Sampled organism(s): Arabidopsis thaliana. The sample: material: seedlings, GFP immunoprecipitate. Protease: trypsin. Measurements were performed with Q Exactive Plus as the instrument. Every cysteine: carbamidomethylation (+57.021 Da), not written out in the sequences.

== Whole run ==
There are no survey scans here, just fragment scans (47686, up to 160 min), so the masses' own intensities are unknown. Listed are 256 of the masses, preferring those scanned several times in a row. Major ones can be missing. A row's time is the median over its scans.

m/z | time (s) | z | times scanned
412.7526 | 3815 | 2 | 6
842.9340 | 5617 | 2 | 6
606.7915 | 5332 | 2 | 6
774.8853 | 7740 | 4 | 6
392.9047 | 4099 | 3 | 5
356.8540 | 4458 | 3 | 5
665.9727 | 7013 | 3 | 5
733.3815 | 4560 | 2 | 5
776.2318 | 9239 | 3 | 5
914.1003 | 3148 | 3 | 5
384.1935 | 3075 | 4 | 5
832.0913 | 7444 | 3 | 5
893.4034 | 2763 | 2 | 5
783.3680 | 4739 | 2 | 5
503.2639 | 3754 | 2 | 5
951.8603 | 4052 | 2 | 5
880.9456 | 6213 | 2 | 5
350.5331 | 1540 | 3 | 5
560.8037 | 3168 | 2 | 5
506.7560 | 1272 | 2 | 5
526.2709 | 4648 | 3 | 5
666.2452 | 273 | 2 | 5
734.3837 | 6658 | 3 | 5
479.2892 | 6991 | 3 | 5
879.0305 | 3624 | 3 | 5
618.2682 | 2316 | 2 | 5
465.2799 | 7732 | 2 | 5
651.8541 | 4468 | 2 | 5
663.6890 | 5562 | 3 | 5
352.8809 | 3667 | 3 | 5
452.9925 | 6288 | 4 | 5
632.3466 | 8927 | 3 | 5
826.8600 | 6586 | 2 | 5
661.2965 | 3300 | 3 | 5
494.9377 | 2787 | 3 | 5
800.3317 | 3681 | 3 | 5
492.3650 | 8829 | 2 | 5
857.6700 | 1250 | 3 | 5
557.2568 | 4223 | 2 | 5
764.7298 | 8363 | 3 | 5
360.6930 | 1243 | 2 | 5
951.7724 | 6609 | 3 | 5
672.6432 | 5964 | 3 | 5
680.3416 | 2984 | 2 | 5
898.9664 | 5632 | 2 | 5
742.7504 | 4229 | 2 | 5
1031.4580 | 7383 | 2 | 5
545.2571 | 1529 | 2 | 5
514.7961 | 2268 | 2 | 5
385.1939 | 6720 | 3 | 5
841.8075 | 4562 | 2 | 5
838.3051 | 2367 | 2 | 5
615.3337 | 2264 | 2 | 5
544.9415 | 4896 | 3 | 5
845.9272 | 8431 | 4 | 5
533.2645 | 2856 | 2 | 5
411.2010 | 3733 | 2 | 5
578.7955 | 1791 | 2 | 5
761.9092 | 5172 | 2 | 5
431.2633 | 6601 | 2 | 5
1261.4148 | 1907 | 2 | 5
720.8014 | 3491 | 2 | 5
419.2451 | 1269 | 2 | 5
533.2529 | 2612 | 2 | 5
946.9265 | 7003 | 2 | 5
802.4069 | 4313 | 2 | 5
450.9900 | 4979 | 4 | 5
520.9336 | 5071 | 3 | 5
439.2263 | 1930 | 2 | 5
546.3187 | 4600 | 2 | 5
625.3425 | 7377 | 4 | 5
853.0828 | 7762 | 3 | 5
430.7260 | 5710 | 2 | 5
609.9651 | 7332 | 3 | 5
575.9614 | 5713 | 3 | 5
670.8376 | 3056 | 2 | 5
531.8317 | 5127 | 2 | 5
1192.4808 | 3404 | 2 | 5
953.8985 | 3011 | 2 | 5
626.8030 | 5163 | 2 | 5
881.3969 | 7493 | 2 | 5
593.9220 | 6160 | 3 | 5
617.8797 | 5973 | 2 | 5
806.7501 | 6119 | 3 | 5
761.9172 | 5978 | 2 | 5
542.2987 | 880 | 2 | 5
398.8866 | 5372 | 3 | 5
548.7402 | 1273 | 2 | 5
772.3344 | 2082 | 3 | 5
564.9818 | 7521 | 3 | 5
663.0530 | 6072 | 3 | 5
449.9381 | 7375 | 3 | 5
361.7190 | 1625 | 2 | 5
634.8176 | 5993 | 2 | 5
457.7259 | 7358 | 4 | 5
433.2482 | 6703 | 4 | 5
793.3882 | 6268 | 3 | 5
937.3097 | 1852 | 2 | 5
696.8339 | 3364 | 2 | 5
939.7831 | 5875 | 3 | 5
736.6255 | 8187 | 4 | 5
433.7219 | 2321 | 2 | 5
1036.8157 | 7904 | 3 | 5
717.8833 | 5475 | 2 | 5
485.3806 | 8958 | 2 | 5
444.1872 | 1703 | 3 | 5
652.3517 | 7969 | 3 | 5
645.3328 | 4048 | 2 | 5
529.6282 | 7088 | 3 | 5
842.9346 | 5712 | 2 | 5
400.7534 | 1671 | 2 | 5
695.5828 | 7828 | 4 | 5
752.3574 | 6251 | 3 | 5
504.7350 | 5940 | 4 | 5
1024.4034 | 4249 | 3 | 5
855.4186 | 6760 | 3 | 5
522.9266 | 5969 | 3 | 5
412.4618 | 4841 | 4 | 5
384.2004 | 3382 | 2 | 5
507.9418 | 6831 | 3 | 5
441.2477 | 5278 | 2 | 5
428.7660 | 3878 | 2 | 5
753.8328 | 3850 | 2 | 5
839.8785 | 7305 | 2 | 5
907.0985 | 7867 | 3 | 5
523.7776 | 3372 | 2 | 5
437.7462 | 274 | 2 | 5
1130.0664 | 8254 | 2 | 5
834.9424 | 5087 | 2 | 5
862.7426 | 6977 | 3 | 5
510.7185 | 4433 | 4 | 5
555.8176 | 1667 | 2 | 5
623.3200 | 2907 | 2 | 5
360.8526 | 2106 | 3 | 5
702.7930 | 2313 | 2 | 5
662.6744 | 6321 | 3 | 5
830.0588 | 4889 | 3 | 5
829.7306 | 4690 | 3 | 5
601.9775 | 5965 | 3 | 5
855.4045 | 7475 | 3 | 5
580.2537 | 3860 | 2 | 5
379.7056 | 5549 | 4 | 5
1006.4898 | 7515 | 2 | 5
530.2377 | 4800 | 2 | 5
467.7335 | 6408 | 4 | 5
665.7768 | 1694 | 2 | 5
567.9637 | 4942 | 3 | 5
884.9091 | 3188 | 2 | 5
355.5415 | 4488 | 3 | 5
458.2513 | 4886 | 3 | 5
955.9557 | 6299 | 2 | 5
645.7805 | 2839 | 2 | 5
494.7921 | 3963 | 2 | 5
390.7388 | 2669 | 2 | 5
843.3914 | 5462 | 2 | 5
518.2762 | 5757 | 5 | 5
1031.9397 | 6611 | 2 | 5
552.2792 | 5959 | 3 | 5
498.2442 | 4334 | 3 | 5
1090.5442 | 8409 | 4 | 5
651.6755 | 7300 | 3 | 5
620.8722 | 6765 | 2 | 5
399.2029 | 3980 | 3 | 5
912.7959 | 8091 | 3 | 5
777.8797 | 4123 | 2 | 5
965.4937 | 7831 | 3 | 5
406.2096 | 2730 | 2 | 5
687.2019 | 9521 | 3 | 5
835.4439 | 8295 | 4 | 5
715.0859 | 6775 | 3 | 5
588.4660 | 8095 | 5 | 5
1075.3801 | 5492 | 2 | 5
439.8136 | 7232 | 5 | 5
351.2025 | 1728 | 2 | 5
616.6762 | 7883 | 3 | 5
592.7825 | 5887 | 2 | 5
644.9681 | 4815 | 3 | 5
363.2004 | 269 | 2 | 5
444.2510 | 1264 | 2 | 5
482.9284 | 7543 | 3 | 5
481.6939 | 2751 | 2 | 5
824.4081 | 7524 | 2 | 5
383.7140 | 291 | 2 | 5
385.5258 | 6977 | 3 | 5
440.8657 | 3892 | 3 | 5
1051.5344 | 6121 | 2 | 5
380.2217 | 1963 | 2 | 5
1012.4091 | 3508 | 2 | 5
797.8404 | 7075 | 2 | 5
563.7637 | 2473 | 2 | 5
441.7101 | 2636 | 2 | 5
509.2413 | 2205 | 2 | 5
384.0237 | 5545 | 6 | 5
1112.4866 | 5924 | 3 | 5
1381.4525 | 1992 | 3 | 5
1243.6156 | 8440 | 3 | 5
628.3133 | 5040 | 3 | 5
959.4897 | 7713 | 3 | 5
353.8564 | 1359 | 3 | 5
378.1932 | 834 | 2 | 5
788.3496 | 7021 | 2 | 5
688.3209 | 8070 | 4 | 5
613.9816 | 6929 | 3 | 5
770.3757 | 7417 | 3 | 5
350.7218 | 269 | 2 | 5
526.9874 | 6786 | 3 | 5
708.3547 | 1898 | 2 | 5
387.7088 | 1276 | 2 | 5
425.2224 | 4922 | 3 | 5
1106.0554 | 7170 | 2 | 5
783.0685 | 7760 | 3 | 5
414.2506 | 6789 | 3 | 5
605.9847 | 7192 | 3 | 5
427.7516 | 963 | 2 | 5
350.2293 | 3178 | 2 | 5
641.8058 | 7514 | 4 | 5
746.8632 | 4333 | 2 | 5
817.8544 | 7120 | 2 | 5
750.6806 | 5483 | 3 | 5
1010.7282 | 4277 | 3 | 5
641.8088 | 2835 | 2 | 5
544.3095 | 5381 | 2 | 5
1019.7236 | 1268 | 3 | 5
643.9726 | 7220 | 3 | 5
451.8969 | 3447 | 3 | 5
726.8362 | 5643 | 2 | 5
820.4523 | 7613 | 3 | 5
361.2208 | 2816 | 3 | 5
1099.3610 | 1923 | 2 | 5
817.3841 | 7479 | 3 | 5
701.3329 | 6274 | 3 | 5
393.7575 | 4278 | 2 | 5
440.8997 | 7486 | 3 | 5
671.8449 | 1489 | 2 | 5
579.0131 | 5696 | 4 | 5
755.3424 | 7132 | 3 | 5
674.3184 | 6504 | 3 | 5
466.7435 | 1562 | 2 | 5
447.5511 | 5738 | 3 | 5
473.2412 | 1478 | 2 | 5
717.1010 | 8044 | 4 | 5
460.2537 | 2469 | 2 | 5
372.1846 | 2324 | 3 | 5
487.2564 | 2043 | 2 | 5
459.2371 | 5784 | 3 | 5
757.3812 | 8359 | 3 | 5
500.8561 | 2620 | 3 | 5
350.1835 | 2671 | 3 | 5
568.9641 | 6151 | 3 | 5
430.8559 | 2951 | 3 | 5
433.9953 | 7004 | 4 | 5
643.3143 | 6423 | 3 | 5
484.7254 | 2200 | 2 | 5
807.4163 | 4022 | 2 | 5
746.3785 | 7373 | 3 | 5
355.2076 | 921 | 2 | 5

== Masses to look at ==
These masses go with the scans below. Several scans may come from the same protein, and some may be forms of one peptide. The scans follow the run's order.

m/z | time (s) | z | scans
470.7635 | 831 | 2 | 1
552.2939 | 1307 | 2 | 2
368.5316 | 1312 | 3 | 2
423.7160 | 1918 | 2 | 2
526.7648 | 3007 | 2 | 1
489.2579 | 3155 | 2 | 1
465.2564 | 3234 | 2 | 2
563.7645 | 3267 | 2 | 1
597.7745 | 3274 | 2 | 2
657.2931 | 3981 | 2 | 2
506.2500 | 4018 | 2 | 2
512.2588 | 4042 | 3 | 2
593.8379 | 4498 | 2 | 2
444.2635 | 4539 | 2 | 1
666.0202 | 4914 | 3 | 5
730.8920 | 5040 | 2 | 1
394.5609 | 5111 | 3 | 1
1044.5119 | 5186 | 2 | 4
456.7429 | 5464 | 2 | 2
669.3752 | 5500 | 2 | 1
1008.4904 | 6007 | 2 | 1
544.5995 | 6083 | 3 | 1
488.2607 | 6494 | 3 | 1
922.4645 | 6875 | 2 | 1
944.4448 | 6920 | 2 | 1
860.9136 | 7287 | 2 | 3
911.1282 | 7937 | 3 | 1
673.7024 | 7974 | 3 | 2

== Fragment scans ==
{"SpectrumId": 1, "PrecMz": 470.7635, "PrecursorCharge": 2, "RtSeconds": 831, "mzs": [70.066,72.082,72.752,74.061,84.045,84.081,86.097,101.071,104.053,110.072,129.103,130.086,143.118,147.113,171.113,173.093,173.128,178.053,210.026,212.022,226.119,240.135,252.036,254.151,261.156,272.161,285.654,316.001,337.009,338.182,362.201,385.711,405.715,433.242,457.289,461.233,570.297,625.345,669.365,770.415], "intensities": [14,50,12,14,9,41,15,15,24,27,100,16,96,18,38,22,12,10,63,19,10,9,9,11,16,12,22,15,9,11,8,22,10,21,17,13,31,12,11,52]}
Peptide matches:
- AVTVHATNK, probability 99%
From: Pre-mRNA-processing factor 19 homolog 1 (PRP19A, Q94BR4)
Ion assignments: 72.082 = imm. V, 74.061 = imm. T, 84.081 = imm. K-17, 110.072 = imm. H, 129.103 = y1-18, 130.086 = y1-17, 143.118 = a2, 147.113 = y1, 171.113 = b2, 173.093 = int. AT, 254.151 = b3-18, 261.156 = y2, 272.161 = b3, 285.654 = y5^2+, 338.182 = int. TVH, 362.201 = y3, 385.711 = y7^2+, 433.242 = y4, 570.297 = y5, 669.365 = y6, 770.415 = y7

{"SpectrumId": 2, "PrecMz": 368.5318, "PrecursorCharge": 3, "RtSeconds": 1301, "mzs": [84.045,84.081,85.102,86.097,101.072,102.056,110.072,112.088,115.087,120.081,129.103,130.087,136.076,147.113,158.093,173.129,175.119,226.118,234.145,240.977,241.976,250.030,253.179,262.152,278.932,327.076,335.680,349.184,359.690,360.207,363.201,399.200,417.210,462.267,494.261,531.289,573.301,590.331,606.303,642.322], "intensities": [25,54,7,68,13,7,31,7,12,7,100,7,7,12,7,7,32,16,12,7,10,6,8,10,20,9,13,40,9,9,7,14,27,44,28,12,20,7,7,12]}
Peptide matches:
- KGSGSPQISSR, probability 99%
From: Vacuolar fusion protein CCZ1 homolog B (CCZ1B, C0Z274)
Ion assignments: 84.045 = imm. Q-17, 84.081 = imm. K-17, 86.097 = imm. L/I, 101.072 = imm. Q, 112.088 = imm. R-17, 158.093 = y1-17, 175.119 = y1, 262.152 = y2, 335.680 = y6-17^2+, 349.184 = y3, 399.200 = b5-18, 417.210 = b5, 462.267 = y4, 573.301 = y5-17, 590.331 = y5, 642.322 = b7

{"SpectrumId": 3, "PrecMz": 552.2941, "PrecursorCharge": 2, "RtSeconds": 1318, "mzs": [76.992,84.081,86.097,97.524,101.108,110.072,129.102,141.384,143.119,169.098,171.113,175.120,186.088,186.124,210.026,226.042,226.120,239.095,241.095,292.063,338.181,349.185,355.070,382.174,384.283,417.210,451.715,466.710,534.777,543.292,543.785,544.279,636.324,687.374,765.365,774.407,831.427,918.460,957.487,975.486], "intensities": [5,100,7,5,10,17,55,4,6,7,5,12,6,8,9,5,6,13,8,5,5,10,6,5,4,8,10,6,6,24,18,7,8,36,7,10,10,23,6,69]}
Same neutral mass as scan 2, in a different charge state and at about the same time. Shared peaks include scan 2's b5, y1 and y3.
Peptide matches:
- KGSGSPQISSR, probability 99%
From: Vacuolar fusion protein CCZ1 homolog B (CCZ1B, C0Z274)
Ion assignments: 84.081 = imm. K-17, 86.097 = imm. L/I, 101.108 = a1, 169.098 = b2-17, 175.120 = y1, 186.124 = b2, 226.120 = int. PQ, 349.185 = y3, 417.210 = b5, 543.292 = parent-18^2+, 543.785 = parent-17^2+, 687.374 = y6, 774.407 = y7, 831.427 = y8, 918.460 = y9, 957.487 = y10-18, 975.486 = y10

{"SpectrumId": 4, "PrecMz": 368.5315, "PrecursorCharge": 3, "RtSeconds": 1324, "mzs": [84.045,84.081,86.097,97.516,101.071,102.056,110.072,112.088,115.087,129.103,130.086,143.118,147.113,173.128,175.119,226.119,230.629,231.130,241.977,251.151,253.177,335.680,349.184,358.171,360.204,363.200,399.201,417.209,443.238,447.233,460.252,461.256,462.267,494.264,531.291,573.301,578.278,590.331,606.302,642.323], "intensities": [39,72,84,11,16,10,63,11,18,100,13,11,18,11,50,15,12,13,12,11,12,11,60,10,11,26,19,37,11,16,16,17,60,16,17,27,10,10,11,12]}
The same precursor as scan 2 and at about the same time. Recurring here: that scan's b5, b7, y1, y3, y4 and y5.
Peptide matches:
- KGSGSPQISSR, probability 99%
From: Vacuolar fusion protein CCZ1 homolog B (CCZ1B, C0Z274)
Ion assignments: 84.045 = imm. Q-17, 84.081 = imm. K-17, 86.097 = imm. L/I, 101.071 = imm. Q, 112.088 = imm. R-17, 175.119 = y1, 335.680 = y6-17^2+, 349.184 = y3, 399.201 = b5-18, 417.209 = b5, 462.267 = y4, 573.301 = y5-17, 590.331 = y5, 642.323 = b7

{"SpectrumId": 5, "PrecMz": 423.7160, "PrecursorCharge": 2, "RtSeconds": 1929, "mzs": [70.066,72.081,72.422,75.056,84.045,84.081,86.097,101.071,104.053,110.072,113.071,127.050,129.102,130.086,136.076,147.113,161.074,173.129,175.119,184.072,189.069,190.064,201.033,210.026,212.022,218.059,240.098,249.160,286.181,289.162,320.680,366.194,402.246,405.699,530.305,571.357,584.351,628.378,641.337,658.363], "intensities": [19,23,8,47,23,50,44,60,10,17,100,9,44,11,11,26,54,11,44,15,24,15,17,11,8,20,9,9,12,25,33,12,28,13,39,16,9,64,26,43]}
Peptide matches:
- GMQQLNR, probability 99%
From: DExH-box ATP-dependent RNA helicase DExH12 (BRR2A, Q9SYP1) (or a close relative)
Ion assignments: 84.045 = imm. Q-17, 86.097 = imm. L/I, 101.071 = imm. Q, 104.053 = imm. M, 161.074 = a2, 175.119 = y1, 189.069 = b2, 289.162 = y2, 402.246 = y3, 530.305 = y4, 641.337 = y5-17, 658.363 = y5

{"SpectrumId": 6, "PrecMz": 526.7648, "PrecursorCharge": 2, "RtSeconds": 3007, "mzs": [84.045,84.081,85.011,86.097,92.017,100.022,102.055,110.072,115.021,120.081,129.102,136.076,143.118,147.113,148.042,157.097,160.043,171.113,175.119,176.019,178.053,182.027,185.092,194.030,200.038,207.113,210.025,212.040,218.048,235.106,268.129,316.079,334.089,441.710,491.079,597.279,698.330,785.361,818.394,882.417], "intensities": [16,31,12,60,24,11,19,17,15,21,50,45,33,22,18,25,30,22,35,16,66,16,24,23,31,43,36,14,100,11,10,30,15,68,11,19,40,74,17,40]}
Peptide matches:
- VAPSTYCVR, probability 99%
From: Homeobox-DDT domain protein RLT2 (RLT2, Q9FFH1)
Ion assignments: 136.076 = imm. Y, 143.118 = a2, 171.113 = b2, 175.119 = y1, 441.710 = y7^2+, 597.279 = y4, 698.330 = y5, 785.361 = y6, 882.417 = y7

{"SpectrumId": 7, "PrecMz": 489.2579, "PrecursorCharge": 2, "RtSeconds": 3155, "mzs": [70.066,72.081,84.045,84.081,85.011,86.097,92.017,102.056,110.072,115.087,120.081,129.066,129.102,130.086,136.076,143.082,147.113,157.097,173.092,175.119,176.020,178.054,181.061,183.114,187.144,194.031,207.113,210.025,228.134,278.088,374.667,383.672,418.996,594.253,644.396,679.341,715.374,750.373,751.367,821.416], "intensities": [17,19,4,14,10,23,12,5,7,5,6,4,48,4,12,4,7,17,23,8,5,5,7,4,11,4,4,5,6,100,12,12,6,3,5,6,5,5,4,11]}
Peptide matches:
- GVAAENAFAK, probability 90%
From: Homeobox-DDT domain protein RLT2 (RLT2, Q9FFH1)
Ion assignments: 72.081 = imm. V, 84.045 = imm. E-18, 84.081 = imm. K-17, 102.056 = imm. E, 120.081 = imm. F, 129.102 = a2, 130.086 = y1-17, 147.113 = y1, 157.097 = b2, 228.134 = b3, 679.341 = y6, 750.373 = y7, 821.416 = y8

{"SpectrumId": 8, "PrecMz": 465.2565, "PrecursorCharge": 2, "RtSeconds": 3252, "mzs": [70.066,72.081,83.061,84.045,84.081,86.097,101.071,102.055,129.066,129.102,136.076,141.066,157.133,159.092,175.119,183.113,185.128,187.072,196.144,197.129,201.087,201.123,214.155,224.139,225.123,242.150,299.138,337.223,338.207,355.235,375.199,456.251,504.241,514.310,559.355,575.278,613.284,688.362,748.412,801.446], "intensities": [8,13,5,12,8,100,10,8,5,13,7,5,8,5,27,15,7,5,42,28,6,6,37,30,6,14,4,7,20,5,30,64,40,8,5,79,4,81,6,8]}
Peptide matches:
- QLLAEAER, probability 99%
From: Pre-mRNA-processing factor 19 homolog 1 (PRP19A, Q94BR4)
Ion assignments: 84.045 = imm. E-18, 86.097 = imm. L/I, 101.071 = a1, 102.055 = imm. E, 157.133 = int. LA-28, 175.119 = y1, 185.128 = int. LA, 201.087 = int. AE, 214.155 = a2, 224.139 = b2-18, 225.123 = b2-17, 242.150 = b2, 337.223 = b3-18, 338.207 = b3-17, 355.235 = b3, 375.199 = y3, 456.251 = parent-18^2+, 504.241 = y4, 575.278 = y5, 688.362 = y6, 801.446 = y7

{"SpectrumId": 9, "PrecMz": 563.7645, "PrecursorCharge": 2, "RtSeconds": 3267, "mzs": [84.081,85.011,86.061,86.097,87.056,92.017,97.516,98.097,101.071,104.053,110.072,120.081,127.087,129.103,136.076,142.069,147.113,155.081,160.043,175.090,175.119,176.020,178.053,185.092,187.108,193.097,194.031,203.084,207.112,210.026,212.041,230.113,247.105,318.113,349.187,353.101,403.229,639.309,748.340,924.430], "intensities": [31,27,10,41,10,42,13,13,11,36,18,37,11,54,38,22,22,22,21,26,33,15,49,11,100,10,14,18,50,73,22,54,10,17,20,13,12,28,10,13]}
Peptide matches: unassigned

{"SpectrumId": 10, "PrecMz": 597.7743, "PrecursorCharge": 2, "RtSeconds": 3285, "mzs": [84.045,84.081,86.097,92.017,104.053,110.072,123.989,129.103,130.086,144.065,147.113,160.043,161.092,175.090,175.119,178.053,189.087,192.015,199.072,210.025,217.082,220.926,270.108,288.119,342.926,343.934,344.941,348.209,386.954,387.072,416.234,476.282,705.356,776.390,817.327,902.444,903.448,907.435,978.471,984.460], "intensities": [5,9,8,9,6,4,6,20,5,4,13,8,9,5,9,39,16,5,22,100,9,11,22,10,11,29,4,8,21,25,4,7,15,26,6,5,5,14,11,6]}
Peptide matches:
- DTAMANDTLSR, probability 99%
From: DExH-box ATP-dependent RNA helicase DExH12 (BRR2A, Q9SYP1) (or a close relative)
Ion assignments: 86.097 = imm. L/I, 104.053 = imm. M, 175.119 = y1, 189.087 = a2, 199.072 = b2-18, 217.082 = b2, 270.108 = b3-18, 288.119 = b3, 476.282 = y4, 705.356 = y6, 776.390 = y7, 907.435 = y8, 978.471 = y9

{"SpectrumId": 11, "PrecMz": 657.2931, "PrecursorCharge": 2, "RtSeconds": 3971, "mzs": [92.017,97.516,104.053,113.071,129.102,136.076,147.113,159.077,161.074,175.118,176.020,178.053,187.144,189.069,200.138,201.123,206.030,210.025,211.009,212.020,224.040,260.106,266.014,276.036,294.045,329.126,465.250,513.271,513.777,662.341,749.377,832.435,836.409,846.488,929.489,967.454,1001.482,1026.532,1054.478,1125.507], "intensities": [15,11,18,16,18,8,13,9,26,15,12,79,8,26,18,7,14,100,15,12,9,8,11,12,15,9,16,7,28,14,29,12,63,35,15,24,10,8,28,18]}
Peptide matches:
- GMASMSSGTESLR, probability 99%
From: Vacuolar fusion protein CCZ1 homolog B (CCZ1B, C0Z274)
Ion assignments: 104.053 = imm. M, 161.074 = a2, 175.118 = y1, 189.069 = b2, 260.106 = b3, 329.126 = b4-18, 662.341 = y6, 749.377 = y7, 836.409 = y8, 967.454 = y9, 1054.478 = y10, 1125.507 = y11

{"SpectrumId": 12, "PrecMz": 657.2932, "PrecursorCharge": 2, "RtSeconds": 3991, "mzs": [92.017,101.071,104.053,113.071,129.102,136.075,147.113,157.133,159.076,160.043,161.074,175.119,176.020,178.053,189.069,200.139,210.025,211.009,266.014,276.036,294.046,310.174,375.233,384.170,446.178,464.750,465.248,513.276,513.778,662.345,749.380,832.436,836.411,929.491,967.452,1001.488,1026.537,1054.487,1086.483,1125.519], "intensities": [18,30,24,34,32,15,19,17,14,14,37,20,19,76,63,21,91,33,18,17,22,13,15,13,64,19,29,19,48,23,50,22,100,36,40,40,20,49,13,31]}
The same precursor as scan 11 and at about the same time. Shared peaks include scan 11's b2, y1, y6, y7, y8, y9, y10 and y11.
Peptide matches:
- GMASMSSGTESLR, probability 99%
From: Vacuolar fusion protein CCZ1 homolog B (CCZ1B, C0Z274)
Ion assignments: 104.053 = imm. M, 161.074 = a2, 175.119 = y1, 189.069 = b2, 375.233 = y3, 662.345 = y6, 749.380 = y7, 836.411 = y8, 967.452 = y9, 1054.487 = y10, 1125.519 = y11

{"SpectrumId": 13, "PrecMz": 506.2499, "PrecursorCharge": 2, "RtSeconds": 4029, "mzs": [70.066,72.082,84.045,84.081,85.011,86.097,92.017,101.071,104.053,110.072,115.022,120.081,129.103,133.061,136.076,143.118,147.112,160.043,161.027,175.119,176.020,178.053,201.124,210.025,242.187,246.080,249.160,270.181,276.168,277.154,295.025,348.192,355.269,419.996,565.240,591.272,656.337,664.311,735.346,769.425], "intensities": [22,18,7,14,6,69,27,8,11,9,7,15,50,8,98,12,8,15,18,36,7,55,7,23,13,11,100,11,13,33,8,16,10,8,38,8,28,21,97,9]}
Peptide matches:
- YIAVGSMDR, probability 99%
From: Pre-mRNA-processing factor 19 homolog 1 (PRP19A, Q94BR4)
Ion assignments: 72.082 = imm. V, 86.097 = imm. L/I, 104.053 = imm. M, 136.076 = imm. Y, 175.119 = y1, 249.160 = a2, 277.154 = b2, 348.192 = b3, 565.240 = y5, 664.311 = y6, 735.346 = y7

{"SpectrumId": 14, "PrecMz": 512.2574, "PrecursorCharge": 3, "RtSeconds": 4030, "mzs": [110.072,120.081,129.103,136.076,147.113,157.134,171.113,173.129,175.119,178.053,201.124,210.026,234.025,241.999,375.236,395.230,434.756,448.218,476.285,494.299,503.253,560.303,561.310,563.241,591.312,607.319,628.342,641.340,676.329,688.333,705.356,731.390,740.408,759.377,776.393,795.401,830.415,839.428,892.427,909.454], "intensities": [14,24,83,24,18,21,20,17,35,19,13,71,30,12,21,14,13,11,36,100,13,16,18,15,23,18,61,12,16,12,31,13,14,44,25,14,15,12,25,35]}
Against scan 10, this peptide measures about 340.22 Da heavier. The peaks in common include scan 10's y1, y4, y6 and y7. Shifted by that mass: that scan's b3 to 628.342 (b6 here).
Peptide matches:
- AIRDTAMANDTLSR, probability 99%
From: DExH-box ATP-dependent RNA helicase DExH12 (BRR2A, Q9SYP1) (or a close relative)
Ion assignments: 157.134 = a2, 175.119 = y1, 375.236 = y3, 476.285 = y4, 591.312 = y5, 628.342 = b6, 688.333 = y6-17, 705.356 = y6, 731.390 = a7, 759.377 = b7, 776.393 = y7, 830.415 = b8

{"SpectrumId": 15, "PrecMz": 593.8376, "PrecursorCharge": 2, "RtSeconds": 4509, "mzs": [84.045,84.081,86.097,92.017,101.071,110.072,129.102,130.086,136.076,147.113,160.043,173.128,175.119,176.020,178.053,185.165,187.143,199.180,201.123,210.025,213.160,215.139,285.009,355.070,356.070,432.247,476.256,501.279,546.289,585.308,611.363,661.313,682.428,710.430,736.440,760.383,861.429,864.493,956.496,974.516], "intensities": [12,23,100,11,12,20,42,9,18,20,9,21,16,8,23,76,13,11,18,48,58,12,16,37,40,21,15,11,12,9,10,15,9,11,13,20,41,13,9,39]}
Peptide matches:
- VLLTVDNPTSK, probability 99%
From: Patellin-3 (PATL3, Q56Z59)
Ion assignments: 84.081 = imm. K-17, 86.097 = imm. L/I, 129.102 = y1-18, 130.086 = y1-17, 147.113 = y1, 173.128 = int. TV-28, 185.165 = a2, 187.143 = int. LT-28, 201.123 = int. TV, 213.160 = b2, 215.139 = int. LT, 432.247 = y4, 546.289 = y5, 661.313 = y6, 760.383 = y7, 861.429 = y8, 956.496 = y9-18, 974.516 = y9

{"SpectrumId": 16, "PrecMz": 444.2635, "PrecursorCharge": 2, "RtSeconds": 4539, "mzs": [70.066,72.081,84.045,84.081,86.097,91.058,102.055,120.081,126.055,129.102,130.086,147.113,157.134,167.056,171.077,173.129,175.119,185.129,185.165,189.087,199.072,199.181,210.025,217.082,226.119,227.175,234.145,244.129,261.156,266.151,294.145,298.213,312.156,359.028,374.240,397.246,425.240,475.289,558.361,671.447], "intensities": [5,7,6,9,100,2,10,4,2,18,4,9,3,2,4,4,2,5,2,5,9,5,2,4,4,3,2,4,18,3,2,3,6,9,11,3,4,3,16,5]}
Peptide matches:
- ESLLALNK, probability 99%
From: Vacuolar fusion protein CCZ1 homolog B (CCZ1B, C0Z274) (or a close relative)
Ion assignments: 84.045 = imm. E-18, 84.081 = imm. K-17, 86.097 = imm. L/I, 102.055 = a1, 129.102 = y1-18, 130.086 = y1-17, 147.113 = y1, 157.134 = int. LA-28, 185.129 = int. LA, 189.087 = a2, 199.072 = b2-18, 199.181 = int. LL-28, 217.082 = b2, 227.175 = int. LL, 244.129 = y2-17, 261.156 = y2, 298.213 = int. LLA, 312.156 = b3-18, 374.240 = y3, 425.240 = b4-18, 558.361 = y5, 671.447 = y6

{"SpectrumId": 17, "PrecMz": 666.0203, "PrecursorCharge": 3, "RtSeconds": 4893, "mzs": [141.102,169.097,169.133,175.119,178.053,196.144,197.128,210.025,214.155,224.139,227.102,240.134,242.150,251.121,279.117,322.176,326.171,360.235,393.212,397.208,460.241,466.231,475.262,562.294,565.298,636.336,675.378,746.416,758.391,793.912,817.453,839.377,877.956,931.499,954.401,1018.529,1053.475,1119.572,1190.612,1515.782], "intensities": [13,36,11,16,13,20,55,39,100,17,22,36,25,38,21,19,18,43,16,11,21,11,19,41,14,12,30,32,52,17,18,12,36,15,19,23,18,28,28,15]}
Peptide matches:
- QLPAAPEVATSNAALSN[Deamidated]GKR, probability 99%
From: Pre-mRNA-processing factor 19 homolog 1 (PRP19A, Q94BR4)
Ion assignments: 141.102 = int. PA-28, 169.097 = int. PA, 175.119 = y1, 214.155 = a2, 224.139 = b2-18, 227.102 = int. PE, 240.134 = int. PAA, 242.150 = b2, 322.176 = b3-17, 326.171 = int. PEV, 360.235 = y3, 393.212 = b4-17, 397.208 = int. APEV, 466.231 = int. PAAPE, 475.262 = y4, 562.294 = y5, 565.298 = int. PAAPEV, 636.336 = y13-18^2+, 675.378 = y6, 746.416 = y7, 758.391 = y15^2+, 793.912 = y16^2+, 817.453 = y8, 877.956 = y18^2+, 931.499 = y9, 1018.529 = y10, 1119.572 = y11, 1190.612 = y12, 1515.782 = y15

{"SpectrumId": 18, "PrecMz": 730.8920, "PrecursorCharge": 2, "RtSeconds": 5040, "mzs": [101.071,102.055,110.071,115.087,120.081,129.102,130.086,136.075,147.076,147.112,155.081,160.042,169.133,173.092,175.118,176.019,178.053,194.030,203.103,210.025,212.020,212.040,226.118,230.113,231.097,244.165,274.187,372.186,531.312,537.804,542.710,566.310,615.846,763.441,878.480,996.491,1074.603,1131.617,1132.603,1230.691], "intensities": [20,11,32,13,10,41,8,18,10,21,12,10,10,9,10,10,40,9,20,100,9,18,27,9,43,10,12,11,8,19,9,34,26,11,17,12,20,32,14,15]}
Peptide matches:
- TEVGPVDSLRYPK, probability 99%
From: DExH-box ATP-dependent RNA helicase DExH12 (BRR2A, Q9SYP1)
Ion assignments: 102.055 = imm. E, 129.102 = y1-18, 130.086 = y1-17, 136.075 = imm. Y, 147.112 = y1, 203.103 = a2, 231.097 = b2, 244.165 = y2, 537.804 = y9^2+, 566.310 = y10^2+, 615.846 = y11^2+, 763.441 = y6, 878.480 = y7, 1074.603 = y9, 1131.617 = y10, 1230.691 = y11

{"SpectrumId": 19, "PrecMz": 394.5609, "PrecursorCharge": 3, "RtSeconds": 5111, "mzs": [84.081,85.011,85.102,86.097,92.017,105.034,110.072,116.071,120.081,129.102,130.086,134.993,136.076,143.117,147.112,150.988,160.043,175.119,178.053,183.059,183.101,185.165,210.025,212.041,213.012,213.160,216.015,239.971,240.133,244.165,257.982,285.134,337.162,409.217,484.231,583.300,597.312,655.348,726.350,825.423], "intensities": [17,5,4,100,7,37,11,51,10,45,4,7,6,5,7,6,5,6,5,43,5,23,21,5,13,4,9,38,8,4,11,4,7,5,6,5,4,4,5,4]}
Peptide matches:
- IVAQHFLEKP, probability 90%
From: Oxalate--CoA ligase (AAE3, Q9SMT7)
Ion assignments: 84.081 = imm. K-17, 86.097 = imm. L/I, 110.072 = imm. H, 116.071 = y1, 120.081 = imm. F, 185.165 = a2, 213.160 = b2, 244.165 = y2, 337.162 = int. AQH, 484.231 = int. AQHF

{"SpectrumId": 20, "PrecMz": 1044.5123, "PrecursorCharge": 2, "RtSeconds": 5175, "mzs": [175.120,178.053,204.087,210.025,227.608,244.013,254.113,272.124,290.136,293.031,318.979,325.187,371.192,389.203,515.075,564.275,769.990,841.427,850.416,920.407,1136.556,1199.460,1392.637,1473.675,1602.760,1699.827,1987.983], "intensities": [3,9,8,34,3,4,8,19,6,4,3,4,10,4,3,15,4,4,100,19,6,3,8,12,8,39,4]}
Peptide matches:
- STTVPPLGSGGTLPSGN[Deamidated]GSSTGR, probability 85%
From: Vacuolar fusion protein CCZ1 homolog B (CCZ1B, C0Z274)
Ion assignments: 175.120 = y1, 272.124 = b3-18, 290.136 = b3, 371.192 = b4-18, 389.203 = b4, 564.275 = y6, 850.416 = y19^2+, 920.407 = y10, 1392.637 = y16, 1602.760 = y18, 1699.827 = y19

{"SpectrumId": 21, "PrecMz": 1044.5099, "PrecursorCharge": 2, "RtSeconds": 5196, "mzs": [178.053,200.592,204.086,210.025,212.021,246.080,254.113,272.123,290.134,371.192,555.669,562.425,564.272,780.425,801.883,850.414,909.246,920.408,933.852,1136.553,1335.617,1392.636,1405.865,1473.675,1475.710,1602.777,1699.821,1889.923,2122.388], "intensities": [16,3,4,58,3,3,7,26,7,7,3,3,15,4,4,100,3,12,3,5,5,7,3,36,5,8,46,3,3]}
The same precursor as scan 20 and at about the same time. Shared peaks include scan 20's b3, y6, y10, y16, y18, y19 and y19^2+.
Peptide matches:
- STTVPPLGSGGTLPSGN[Deamidated]GSSTGR, probability 85%
From: Vacuolar fusion protein CCZ1 homolog B (CCZ1B, C0Z274)
Ion assignments: 272.123 = b3-18, 290.134 = b3, 371.192 = b4-18, 564.272 = y6, 801.883 = y18^2+, 850.414 = y19^2+, 920.408 = y10, 1335.617 = y15, 1392.636 = y16, 1602.777 = y18, 1699.821 = y19

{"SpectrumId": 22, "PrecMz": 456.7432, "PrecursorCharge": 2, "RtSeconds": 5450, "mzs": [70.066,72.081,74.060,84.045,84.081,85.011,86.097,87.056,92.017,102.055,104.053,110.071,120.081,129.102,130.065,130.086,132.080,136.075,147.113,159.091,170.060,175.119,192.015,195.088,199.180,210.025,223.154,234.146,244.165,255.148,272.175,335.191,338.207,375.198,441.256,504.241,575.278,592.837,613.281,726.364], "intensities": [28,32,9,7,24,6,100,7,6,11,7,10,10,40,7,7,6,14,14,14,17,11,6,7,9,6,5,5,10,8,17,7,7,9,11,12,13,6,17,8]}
Compared with scan 8, the neutral mass is about 17.03 Da lighter. Recurring here: that scan's y1, y3, y4 and y5. Moved by the same mass: that scan's b3 to 338.207.
Peptide matches:
- [Gln->pyro-Glu]-QLLAEAER, probability 99%
From: Pre-mRNA-processing factor 19 homolog 1 (PRP19A, Q94BR4)
Ion assignments: 84.045 = a1, 86.097 = imm. L/I, 102.055 = imm. E, 175.119 = y1, 338.207 = b3, 375.198 = y3, 504.241 = y4, 575.278 = y5

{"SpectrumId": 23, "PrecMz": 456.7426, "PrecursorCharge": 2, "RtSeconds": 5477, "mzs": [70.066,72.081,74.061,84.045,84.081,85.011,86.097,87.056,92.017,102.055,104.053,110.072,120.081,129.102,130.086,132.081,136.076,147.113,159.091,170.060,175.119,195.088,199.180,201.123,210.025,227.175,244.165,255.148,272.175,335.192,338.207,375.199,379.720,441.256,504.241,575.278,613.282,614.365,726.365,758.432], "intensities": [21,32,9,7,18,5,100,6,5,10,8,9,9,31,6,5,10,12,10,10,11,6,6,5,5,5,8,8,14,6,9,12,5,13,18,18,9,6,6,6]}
The same precursor as scan 22 and at about the same time. Recurring here: scan 22's b3, y1, y3, y4 and y5.
Peptide matches:
- [Gln->pyro-Glu]-QLLAEAER, probability 99%
From: Pre-mRNA-processing factor 19 homolog 1 (PRP19A, Q94BR4)
Ion assignments: 84.045 = a1, 86.097 = imm. L/I, 102.055 = imm. E, 175.119 = y1, 338.207 = b3, 375.199 = y3, 504.241 = y4, 575.278 = y5

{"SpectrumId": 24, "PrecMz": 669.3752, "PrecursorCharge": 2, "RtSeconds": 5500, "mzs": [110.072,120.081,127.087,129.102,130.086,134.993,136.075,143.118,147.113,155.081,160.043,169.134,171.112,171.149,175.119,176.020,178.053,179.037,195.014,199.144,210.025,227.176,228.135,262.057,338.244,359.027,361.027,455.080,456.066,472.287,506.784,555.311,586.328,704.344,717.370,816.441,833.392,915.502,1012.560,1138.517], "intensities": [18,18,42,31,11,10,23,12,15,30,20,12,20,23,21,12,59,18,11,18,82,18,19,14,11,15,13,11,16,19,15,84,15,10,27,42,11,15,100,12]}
Peptide matches: not identified
Some peaks fit a peptide that may have been co-isolated: VAGPPVVMNPISR [z=2] - 171.112 = b2, 175.119 = y1, 228.135 = b3, 472.287 = y4, 586.328 = y5, 717.370 = y6, 816.441 = y7, 1012.560 = y9

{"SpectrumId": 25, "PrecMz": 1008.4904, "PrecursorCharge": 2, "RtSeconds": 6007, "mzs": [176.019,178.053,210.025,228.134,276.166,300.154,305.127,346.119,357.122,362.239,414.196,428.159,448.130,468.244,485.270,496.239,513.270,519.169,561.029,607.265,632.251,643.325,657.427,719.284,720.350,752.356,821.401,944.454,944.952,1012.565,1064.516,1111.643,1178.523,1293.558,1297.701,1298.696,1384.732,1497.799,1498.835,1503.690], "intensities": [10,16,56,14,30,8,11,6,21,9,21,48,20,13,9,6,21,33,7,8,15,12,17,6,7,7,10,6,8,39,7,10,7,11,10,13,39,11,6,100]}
Peptide matches:
- [Acetyl]-MNCAISGEVPEEPVVSKK, probability 90%
From: Pre-mRNA-processing factor 19 homolog 1 (PRP19A, Q94BR4)
Ion assignments: 346.119 = int. NCA, 362.239 = y3, 448.130 = b3, 519.169 = b4, 632.251 = b5, 657.427 = y6, 719.284 = b6, 1012.565 = y9, 1111.643 = y10, 1297.701 = y12, 1298.696 = y12 iso1, 1384.732 = y13, 1497.799 = y14
Likely also present: ADLNVPLDDNQTITDDTR [z=2] - 276.166 = y2, 300.154 = b3, 414.196 = b4, 607.265 = y5, 720.350 = y6, 821.401 = y7, 1178.523 = y10, 1293.558 = y11, 1503.690 = y13

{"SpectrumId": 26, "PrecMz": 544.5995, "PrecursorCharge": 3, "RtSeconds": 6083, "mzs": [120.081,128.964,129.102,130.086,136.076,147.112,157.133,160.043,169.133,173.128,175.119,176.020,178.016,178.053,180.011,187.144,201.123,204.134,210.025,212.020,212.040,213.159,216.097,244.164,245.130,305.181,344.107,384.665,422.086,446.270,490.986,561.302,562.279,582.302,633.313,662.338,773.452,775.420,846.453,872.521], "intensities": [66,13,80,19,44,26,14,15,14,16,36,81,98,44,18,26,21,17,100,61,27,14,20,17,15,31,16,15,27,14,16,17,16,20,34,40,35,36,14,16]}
Peptide matches:
- NQQDAQTAIDEITGK, probability 90%
From: Oligouridylate-binding protein 1B (UBP1B, Q9LQI9)
Ion assignments: 129.102 = y1-18, 130.086 = y1-17, 147.112 = y1, 201.123 = y4-17^2+, 204.134 = y2, 305.181 = y3, 662.338 = y6, 775.420 = y7, 846.453 = y8

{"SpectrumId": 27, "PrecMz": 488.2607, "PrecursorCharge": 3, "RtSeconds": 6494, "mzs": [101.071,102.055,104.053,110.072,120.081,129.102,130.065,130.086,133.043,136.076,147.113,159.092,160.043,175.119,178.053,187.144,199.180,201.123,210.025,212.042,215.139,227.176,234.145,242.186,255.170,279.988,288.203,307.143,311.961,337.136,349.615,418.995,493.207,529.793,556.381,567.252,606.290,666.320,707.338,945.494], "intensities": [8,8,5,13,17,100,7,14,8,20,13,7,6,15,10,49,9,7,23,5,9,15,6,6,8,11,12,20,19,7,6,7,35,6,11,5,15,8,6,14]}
Peptide matches:
- TIKLWNTLGECK, probability 99%
From: Small ribosomal subunit protein RACK1z (RACK1A, O24456) (or a close relative)
Ion assignments: 102.055 = imm. E, 129.102 = y1-18, 130.086 = y1-17, 133.043 = imm. C(cam), 147.113 = y1, 159.092 = imm. W, 187.144 = a2, 215.139 = b2, 307.143 = y2, 493.207 = y4, 606.290 = y5, 707.338 = y6

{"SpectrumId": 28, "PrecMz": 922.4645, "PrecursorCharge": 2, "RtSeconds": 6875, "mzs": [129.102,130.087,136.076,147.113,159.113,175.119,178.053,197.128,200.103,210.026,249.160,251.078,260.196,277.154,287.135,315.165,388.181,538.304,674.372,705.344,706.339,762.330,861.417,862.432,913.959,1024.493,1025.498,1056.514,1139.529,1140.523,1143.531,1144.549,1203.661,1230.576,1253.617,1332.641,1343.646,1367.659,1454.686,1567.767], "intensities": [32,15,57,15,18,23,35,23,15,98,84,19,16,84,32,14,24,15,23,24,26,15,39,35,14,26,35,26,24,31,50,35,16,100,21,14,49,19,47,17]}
Peptide matches:
- LTTNALSSGTSSWSYLR, probability 90%
From: Vacuolar fusion protein CCZ1 homolog B (CCZ1B, C0Z274)
Ion assignments: 136.076 = imm. Y, 175.119 = y1, 197.128 = b2-18, 287.135 = int. TNA, 388.181 = int. TTNA, 538.304 = y4, 913.959 = parent-17^2+, 1056.514 = y9, 1143.531 = y10, 1230.576 = y11, 1343.646 = y12

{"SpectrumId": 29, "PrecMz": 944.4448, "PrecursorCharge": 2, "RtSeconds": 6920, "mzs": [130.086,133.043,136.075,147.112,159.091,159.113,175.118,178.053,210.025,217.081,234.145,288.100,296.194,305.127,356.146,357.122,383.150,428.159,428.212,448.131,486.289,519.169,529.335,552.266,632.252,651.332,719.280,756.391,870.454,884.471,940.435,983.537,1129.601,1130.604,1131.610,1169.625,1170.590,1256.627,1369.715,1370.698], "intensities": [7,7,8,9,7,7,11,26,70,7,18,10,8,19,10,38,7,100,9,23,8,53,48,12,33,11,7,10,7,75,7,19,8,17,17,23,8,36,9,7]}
Compared with scan 25, this peptide measures about 128.09 Da lighter. Shared peaks include scan 25's b3, b4, b5 and b6. Shifted by that mass: scan 25's y3 to 234.145 (y2 here), y6 to 529.335 (y5 here), y9 to 884.471 (y8 here), y10 to 983.537 (y9 here), y13 to 1256.627 (y12 here).
Peptide matches:
- [Acetyl]-MNCAISGEVPEEPVVSK, probability 99%
From: Pre-mRNA-processing factor 19 homolog 1 (PRP19A, Q94BR4)
Ion assignments: 130.086 = y1-17, 133.043 = imm. C(cam), 147.112 = y1, 234.145 = y2, 288.100 = b2, 296.194 = int. PVV, 356.146 = int. PEE, 448.131 = b3, 519.169 = b4, 529.335 = y5, 552.266 = int. PEEPV, 632.252 = b5, 651.332 = int. PEEPVV, 719.280 = b6, 884.471 = y8, 983.537 = y9, 1256.627 = y12, 1369.715 = y13

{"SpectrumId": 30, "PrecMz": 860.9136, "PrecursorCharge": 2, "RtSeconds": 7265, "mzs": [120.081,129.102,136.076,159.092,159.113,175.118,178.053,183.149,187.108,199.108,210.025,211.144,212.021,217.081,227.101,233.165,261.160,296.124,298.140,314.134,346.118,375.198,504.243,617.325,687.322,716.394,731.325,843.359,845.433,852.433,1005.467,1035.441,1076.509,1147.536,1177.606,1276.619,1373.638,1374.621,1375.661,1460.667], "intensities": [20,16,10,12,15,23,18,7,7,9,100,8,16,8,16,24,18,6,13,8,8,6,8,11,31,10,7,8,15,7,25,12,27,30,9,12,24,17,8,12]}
Peptide matches:
- LFSPEAACEVIEAER, probability 99%
From: Vacuolar fusion protein CCZ1 homolog B (CCZ1B, C0Z274) (or a close relative)
Ion assignments: 120.081 = imm. F, 175.118 = y1, 199.108 = int. PE-28, 227.101 = int. PE, 233.165 = a2, 261.160 = b2, 296.124 = int. SPE-18, 298.140 = int. PEA, 314.134 = int. SPE, 375.198 = y3, 504.243 = y4, 617.325 = y5, 687.322 = y12^2+, 716.394 = y6, 845.433 = y7, 1005.467 = y8, 1076.509 = y9, 1147.536 = y10, 1373.638 = y12, 1460.667 = y13

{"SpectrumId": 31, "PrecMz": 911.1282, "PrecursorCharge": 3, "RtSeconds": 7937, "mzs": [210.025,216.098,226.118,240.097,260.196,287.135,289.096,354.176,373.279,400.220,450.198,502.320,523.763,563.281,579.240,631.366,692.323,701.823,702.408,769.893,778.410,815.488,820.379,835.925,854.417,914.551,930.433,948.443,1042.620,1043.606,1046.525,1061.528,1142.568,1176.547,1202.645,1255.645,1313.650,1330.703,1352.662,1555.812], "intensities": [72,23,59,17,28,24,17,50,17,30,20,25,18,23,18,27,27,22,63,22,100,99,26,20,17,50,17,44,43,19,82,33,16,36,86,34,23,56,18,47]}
Peptide matches:
- ISQAYEQQIDPQQCQVLAEELLK, probability 99%
From: DExH-box ATP-dependent RNA helicase DExH12 (BRR2A, Q9SYP1)
Ion assignments: 216.098 = int. SQ, 226.118 = int. PQ, 260.196 = y2, 287.135 = int. SQA, 289.096 = int. QC, 354.176 = int. PQQ, 373.279 = y3, 400.220 = b4, 450.198 = int. SQAY, 502.320 = y4, 563.281 = b5, 631.366 = y5, 692.323 = b6, 702.408 = y6, 769.893 = y13-17^2+, 778.410 = y13^2+, 815.488 = y7, 820.379 = b7, 835.925 = y14^2+, 914.551 = y8, 930.433 = b8-18, 948.443 = b8, 1042.620 = y9, 1061.528 = b9, 1176.547 = b10, 1202.645 = y10, 1330.703 = y11, 1555.812 = y13

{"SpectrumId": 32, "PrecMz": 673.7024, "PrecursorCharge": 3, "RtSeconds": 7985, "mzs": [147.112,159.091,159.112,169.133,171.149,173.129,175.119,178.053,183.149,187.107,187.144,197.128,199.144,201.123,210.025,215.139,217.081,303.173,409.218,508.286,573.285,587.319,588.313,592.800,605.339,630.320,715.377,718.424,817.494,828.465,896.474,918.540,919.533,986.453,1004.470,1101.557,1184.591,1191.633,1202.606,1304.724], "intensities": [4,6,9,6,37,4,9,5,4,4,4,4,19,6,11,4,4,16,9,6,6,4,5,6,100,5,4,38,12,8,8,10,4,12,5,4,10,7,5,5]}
Peptide matches:
- VVSDKWLGSETVLPVSFR, probability 99%
From: DExH-box ATP-dependent RNA helicase DExH12 (BRR2A, Q9SYP1)
Ion assignments: 159.091 = imm. W, 159.112 = int. VS-28, 169.133 = int. PV-28, 171.149 = a2, 173.129 = int. TV-28, 175.119 = y1, 187.107 = int. VS, 197.128 = int. PV, 199.144 = b2, 201.123 = int. TV, 217.081 = int. SE, 303.173 = y5^2+, 409.218 = y3, 508.286 = y4, 588.313 = y5-17, 592.800 = b11-18^2+, 605.339 = y5, 715.377 = b6, 718.424 = y6, 817.494 = y7, 828.465 = b7, 918.540 = y8, 1101.557 = b10, 1184.591 = b11-18, 1191.633 = y11, 1202.606 = b11, 1304.724 = y12

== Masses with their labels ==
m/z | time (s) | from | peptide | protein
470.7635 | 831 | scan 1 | AVTVHATNK | PRP19A
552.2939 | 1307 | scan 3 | KGSGSPQISSR | CCZ1B
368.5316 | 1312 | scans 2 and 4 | KGSGSPQISSR | CCZ1B
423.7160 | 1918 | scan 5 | GMQQLNR | BRR2A (or a close relative)
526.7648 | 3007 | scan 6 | VAPSTYCVR | RLT2
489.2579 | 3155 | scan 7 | GVAAENAFAK | RLT2
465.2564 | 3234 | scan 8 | QLLAEAER | PRP19A
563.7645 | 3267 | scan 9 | unlabelled | -
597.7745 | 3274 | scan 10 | DTAMANDTLSR | BRR2A (or a close relative)
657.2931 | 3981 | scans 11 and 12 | GMASMSSGTESLR | CCZ1B
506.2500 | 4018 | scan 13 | YIAVGSMDR | PRP19A
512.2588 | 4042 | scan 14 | AIRDTAMANDTLSR | BRR2A (or a close relative)
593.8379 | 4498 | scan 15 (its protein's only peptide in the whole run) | VLLTVDNPTSK | PATL3 (rests on one peptide)
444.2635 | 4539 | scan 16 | ESLLALNK | CCZ1B (or a close relative)
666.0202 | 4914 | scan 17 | QLPAAPEVATSNAALSN[Deamidated]GKR | PRP19A
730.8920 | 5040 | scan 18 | TEVGPVDSLRYPK | BRR2A
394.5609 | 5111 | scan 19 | IVAQHFLEKP | AAE3
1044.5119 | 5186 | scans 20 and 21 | STTVPPLGSGGTLPSGN[Deamidated]GSSTGR | CCZ1B
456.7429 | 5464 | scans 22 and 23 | [Gln->pyro-Glu]-QLLAEAER | PRP19A
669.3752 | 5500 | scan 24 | unlabelled | -
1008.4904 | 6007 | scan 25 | [Acetyl]-MNCAISGEVPEEPVVSKK | PRP19A
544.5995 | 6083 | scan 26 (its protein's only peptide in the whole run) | NQQDAQTAIDEITGK | UBP1B (rests on one peptide)
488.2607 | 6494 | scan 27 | TIKLWNTLGECK | RACK1A (or a close relative)
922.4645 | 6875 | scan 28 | LTTNALSSGTSSWSYLR | CCZ1B
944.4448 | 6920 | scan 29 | [Acetyl]-MNCAISGEVPEEPVVSK | PRP19A
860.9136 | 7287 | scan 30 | LFSPEAACEVIEAER | CCZ1B (or a close relative)
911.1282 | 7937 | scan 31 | ISQAYEQQIDPQQCQVLAEELLK | BRR2A
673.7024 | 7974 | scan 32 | VVSDKWLGSETVLPVSFR | BRR2A

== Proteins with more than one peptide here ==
- Scans 1, 8, 13, 17, 22, 23, 25 and 29: 6 peptides of Pre-mRNA-processing factor 19 homolog 1 (PRP19A, Q94BR4). These scans cover residues 1-18, 127-154, 314-322 and 495-503 of its 523 residues.
- Scans 2, 3, 4, 11, 12, 16, 20, 21, 28 and 30: 6 peptides of Vacuolar fusion protein CCZ1 homolog B (CCZ1B, C0Z274). These scans cover residues 2-14, 62-76, 236-286 and 417-424 of its 497 residues. 2 of the peptides could also come from a close relative.
- Scans 5, 10, 14, 18, 31 and 32: 6 peptides of DExH-box ATP-dependent RNA helicase DExH12 (BRR2A, Q9SYP1). These scans cover residues 283-305, 501-507, 761-774, 1294-1311 and 2079-2091 of its 2171 residues. 3 of the peptides could also come from a close relative.
- Scans 6 and 7: 2 peptides of Homeobox-DDT domain protein RLT2 (RLT2, Q9FFH1). These scans cover residues 668-677 and 755-763 of its 1694 residues.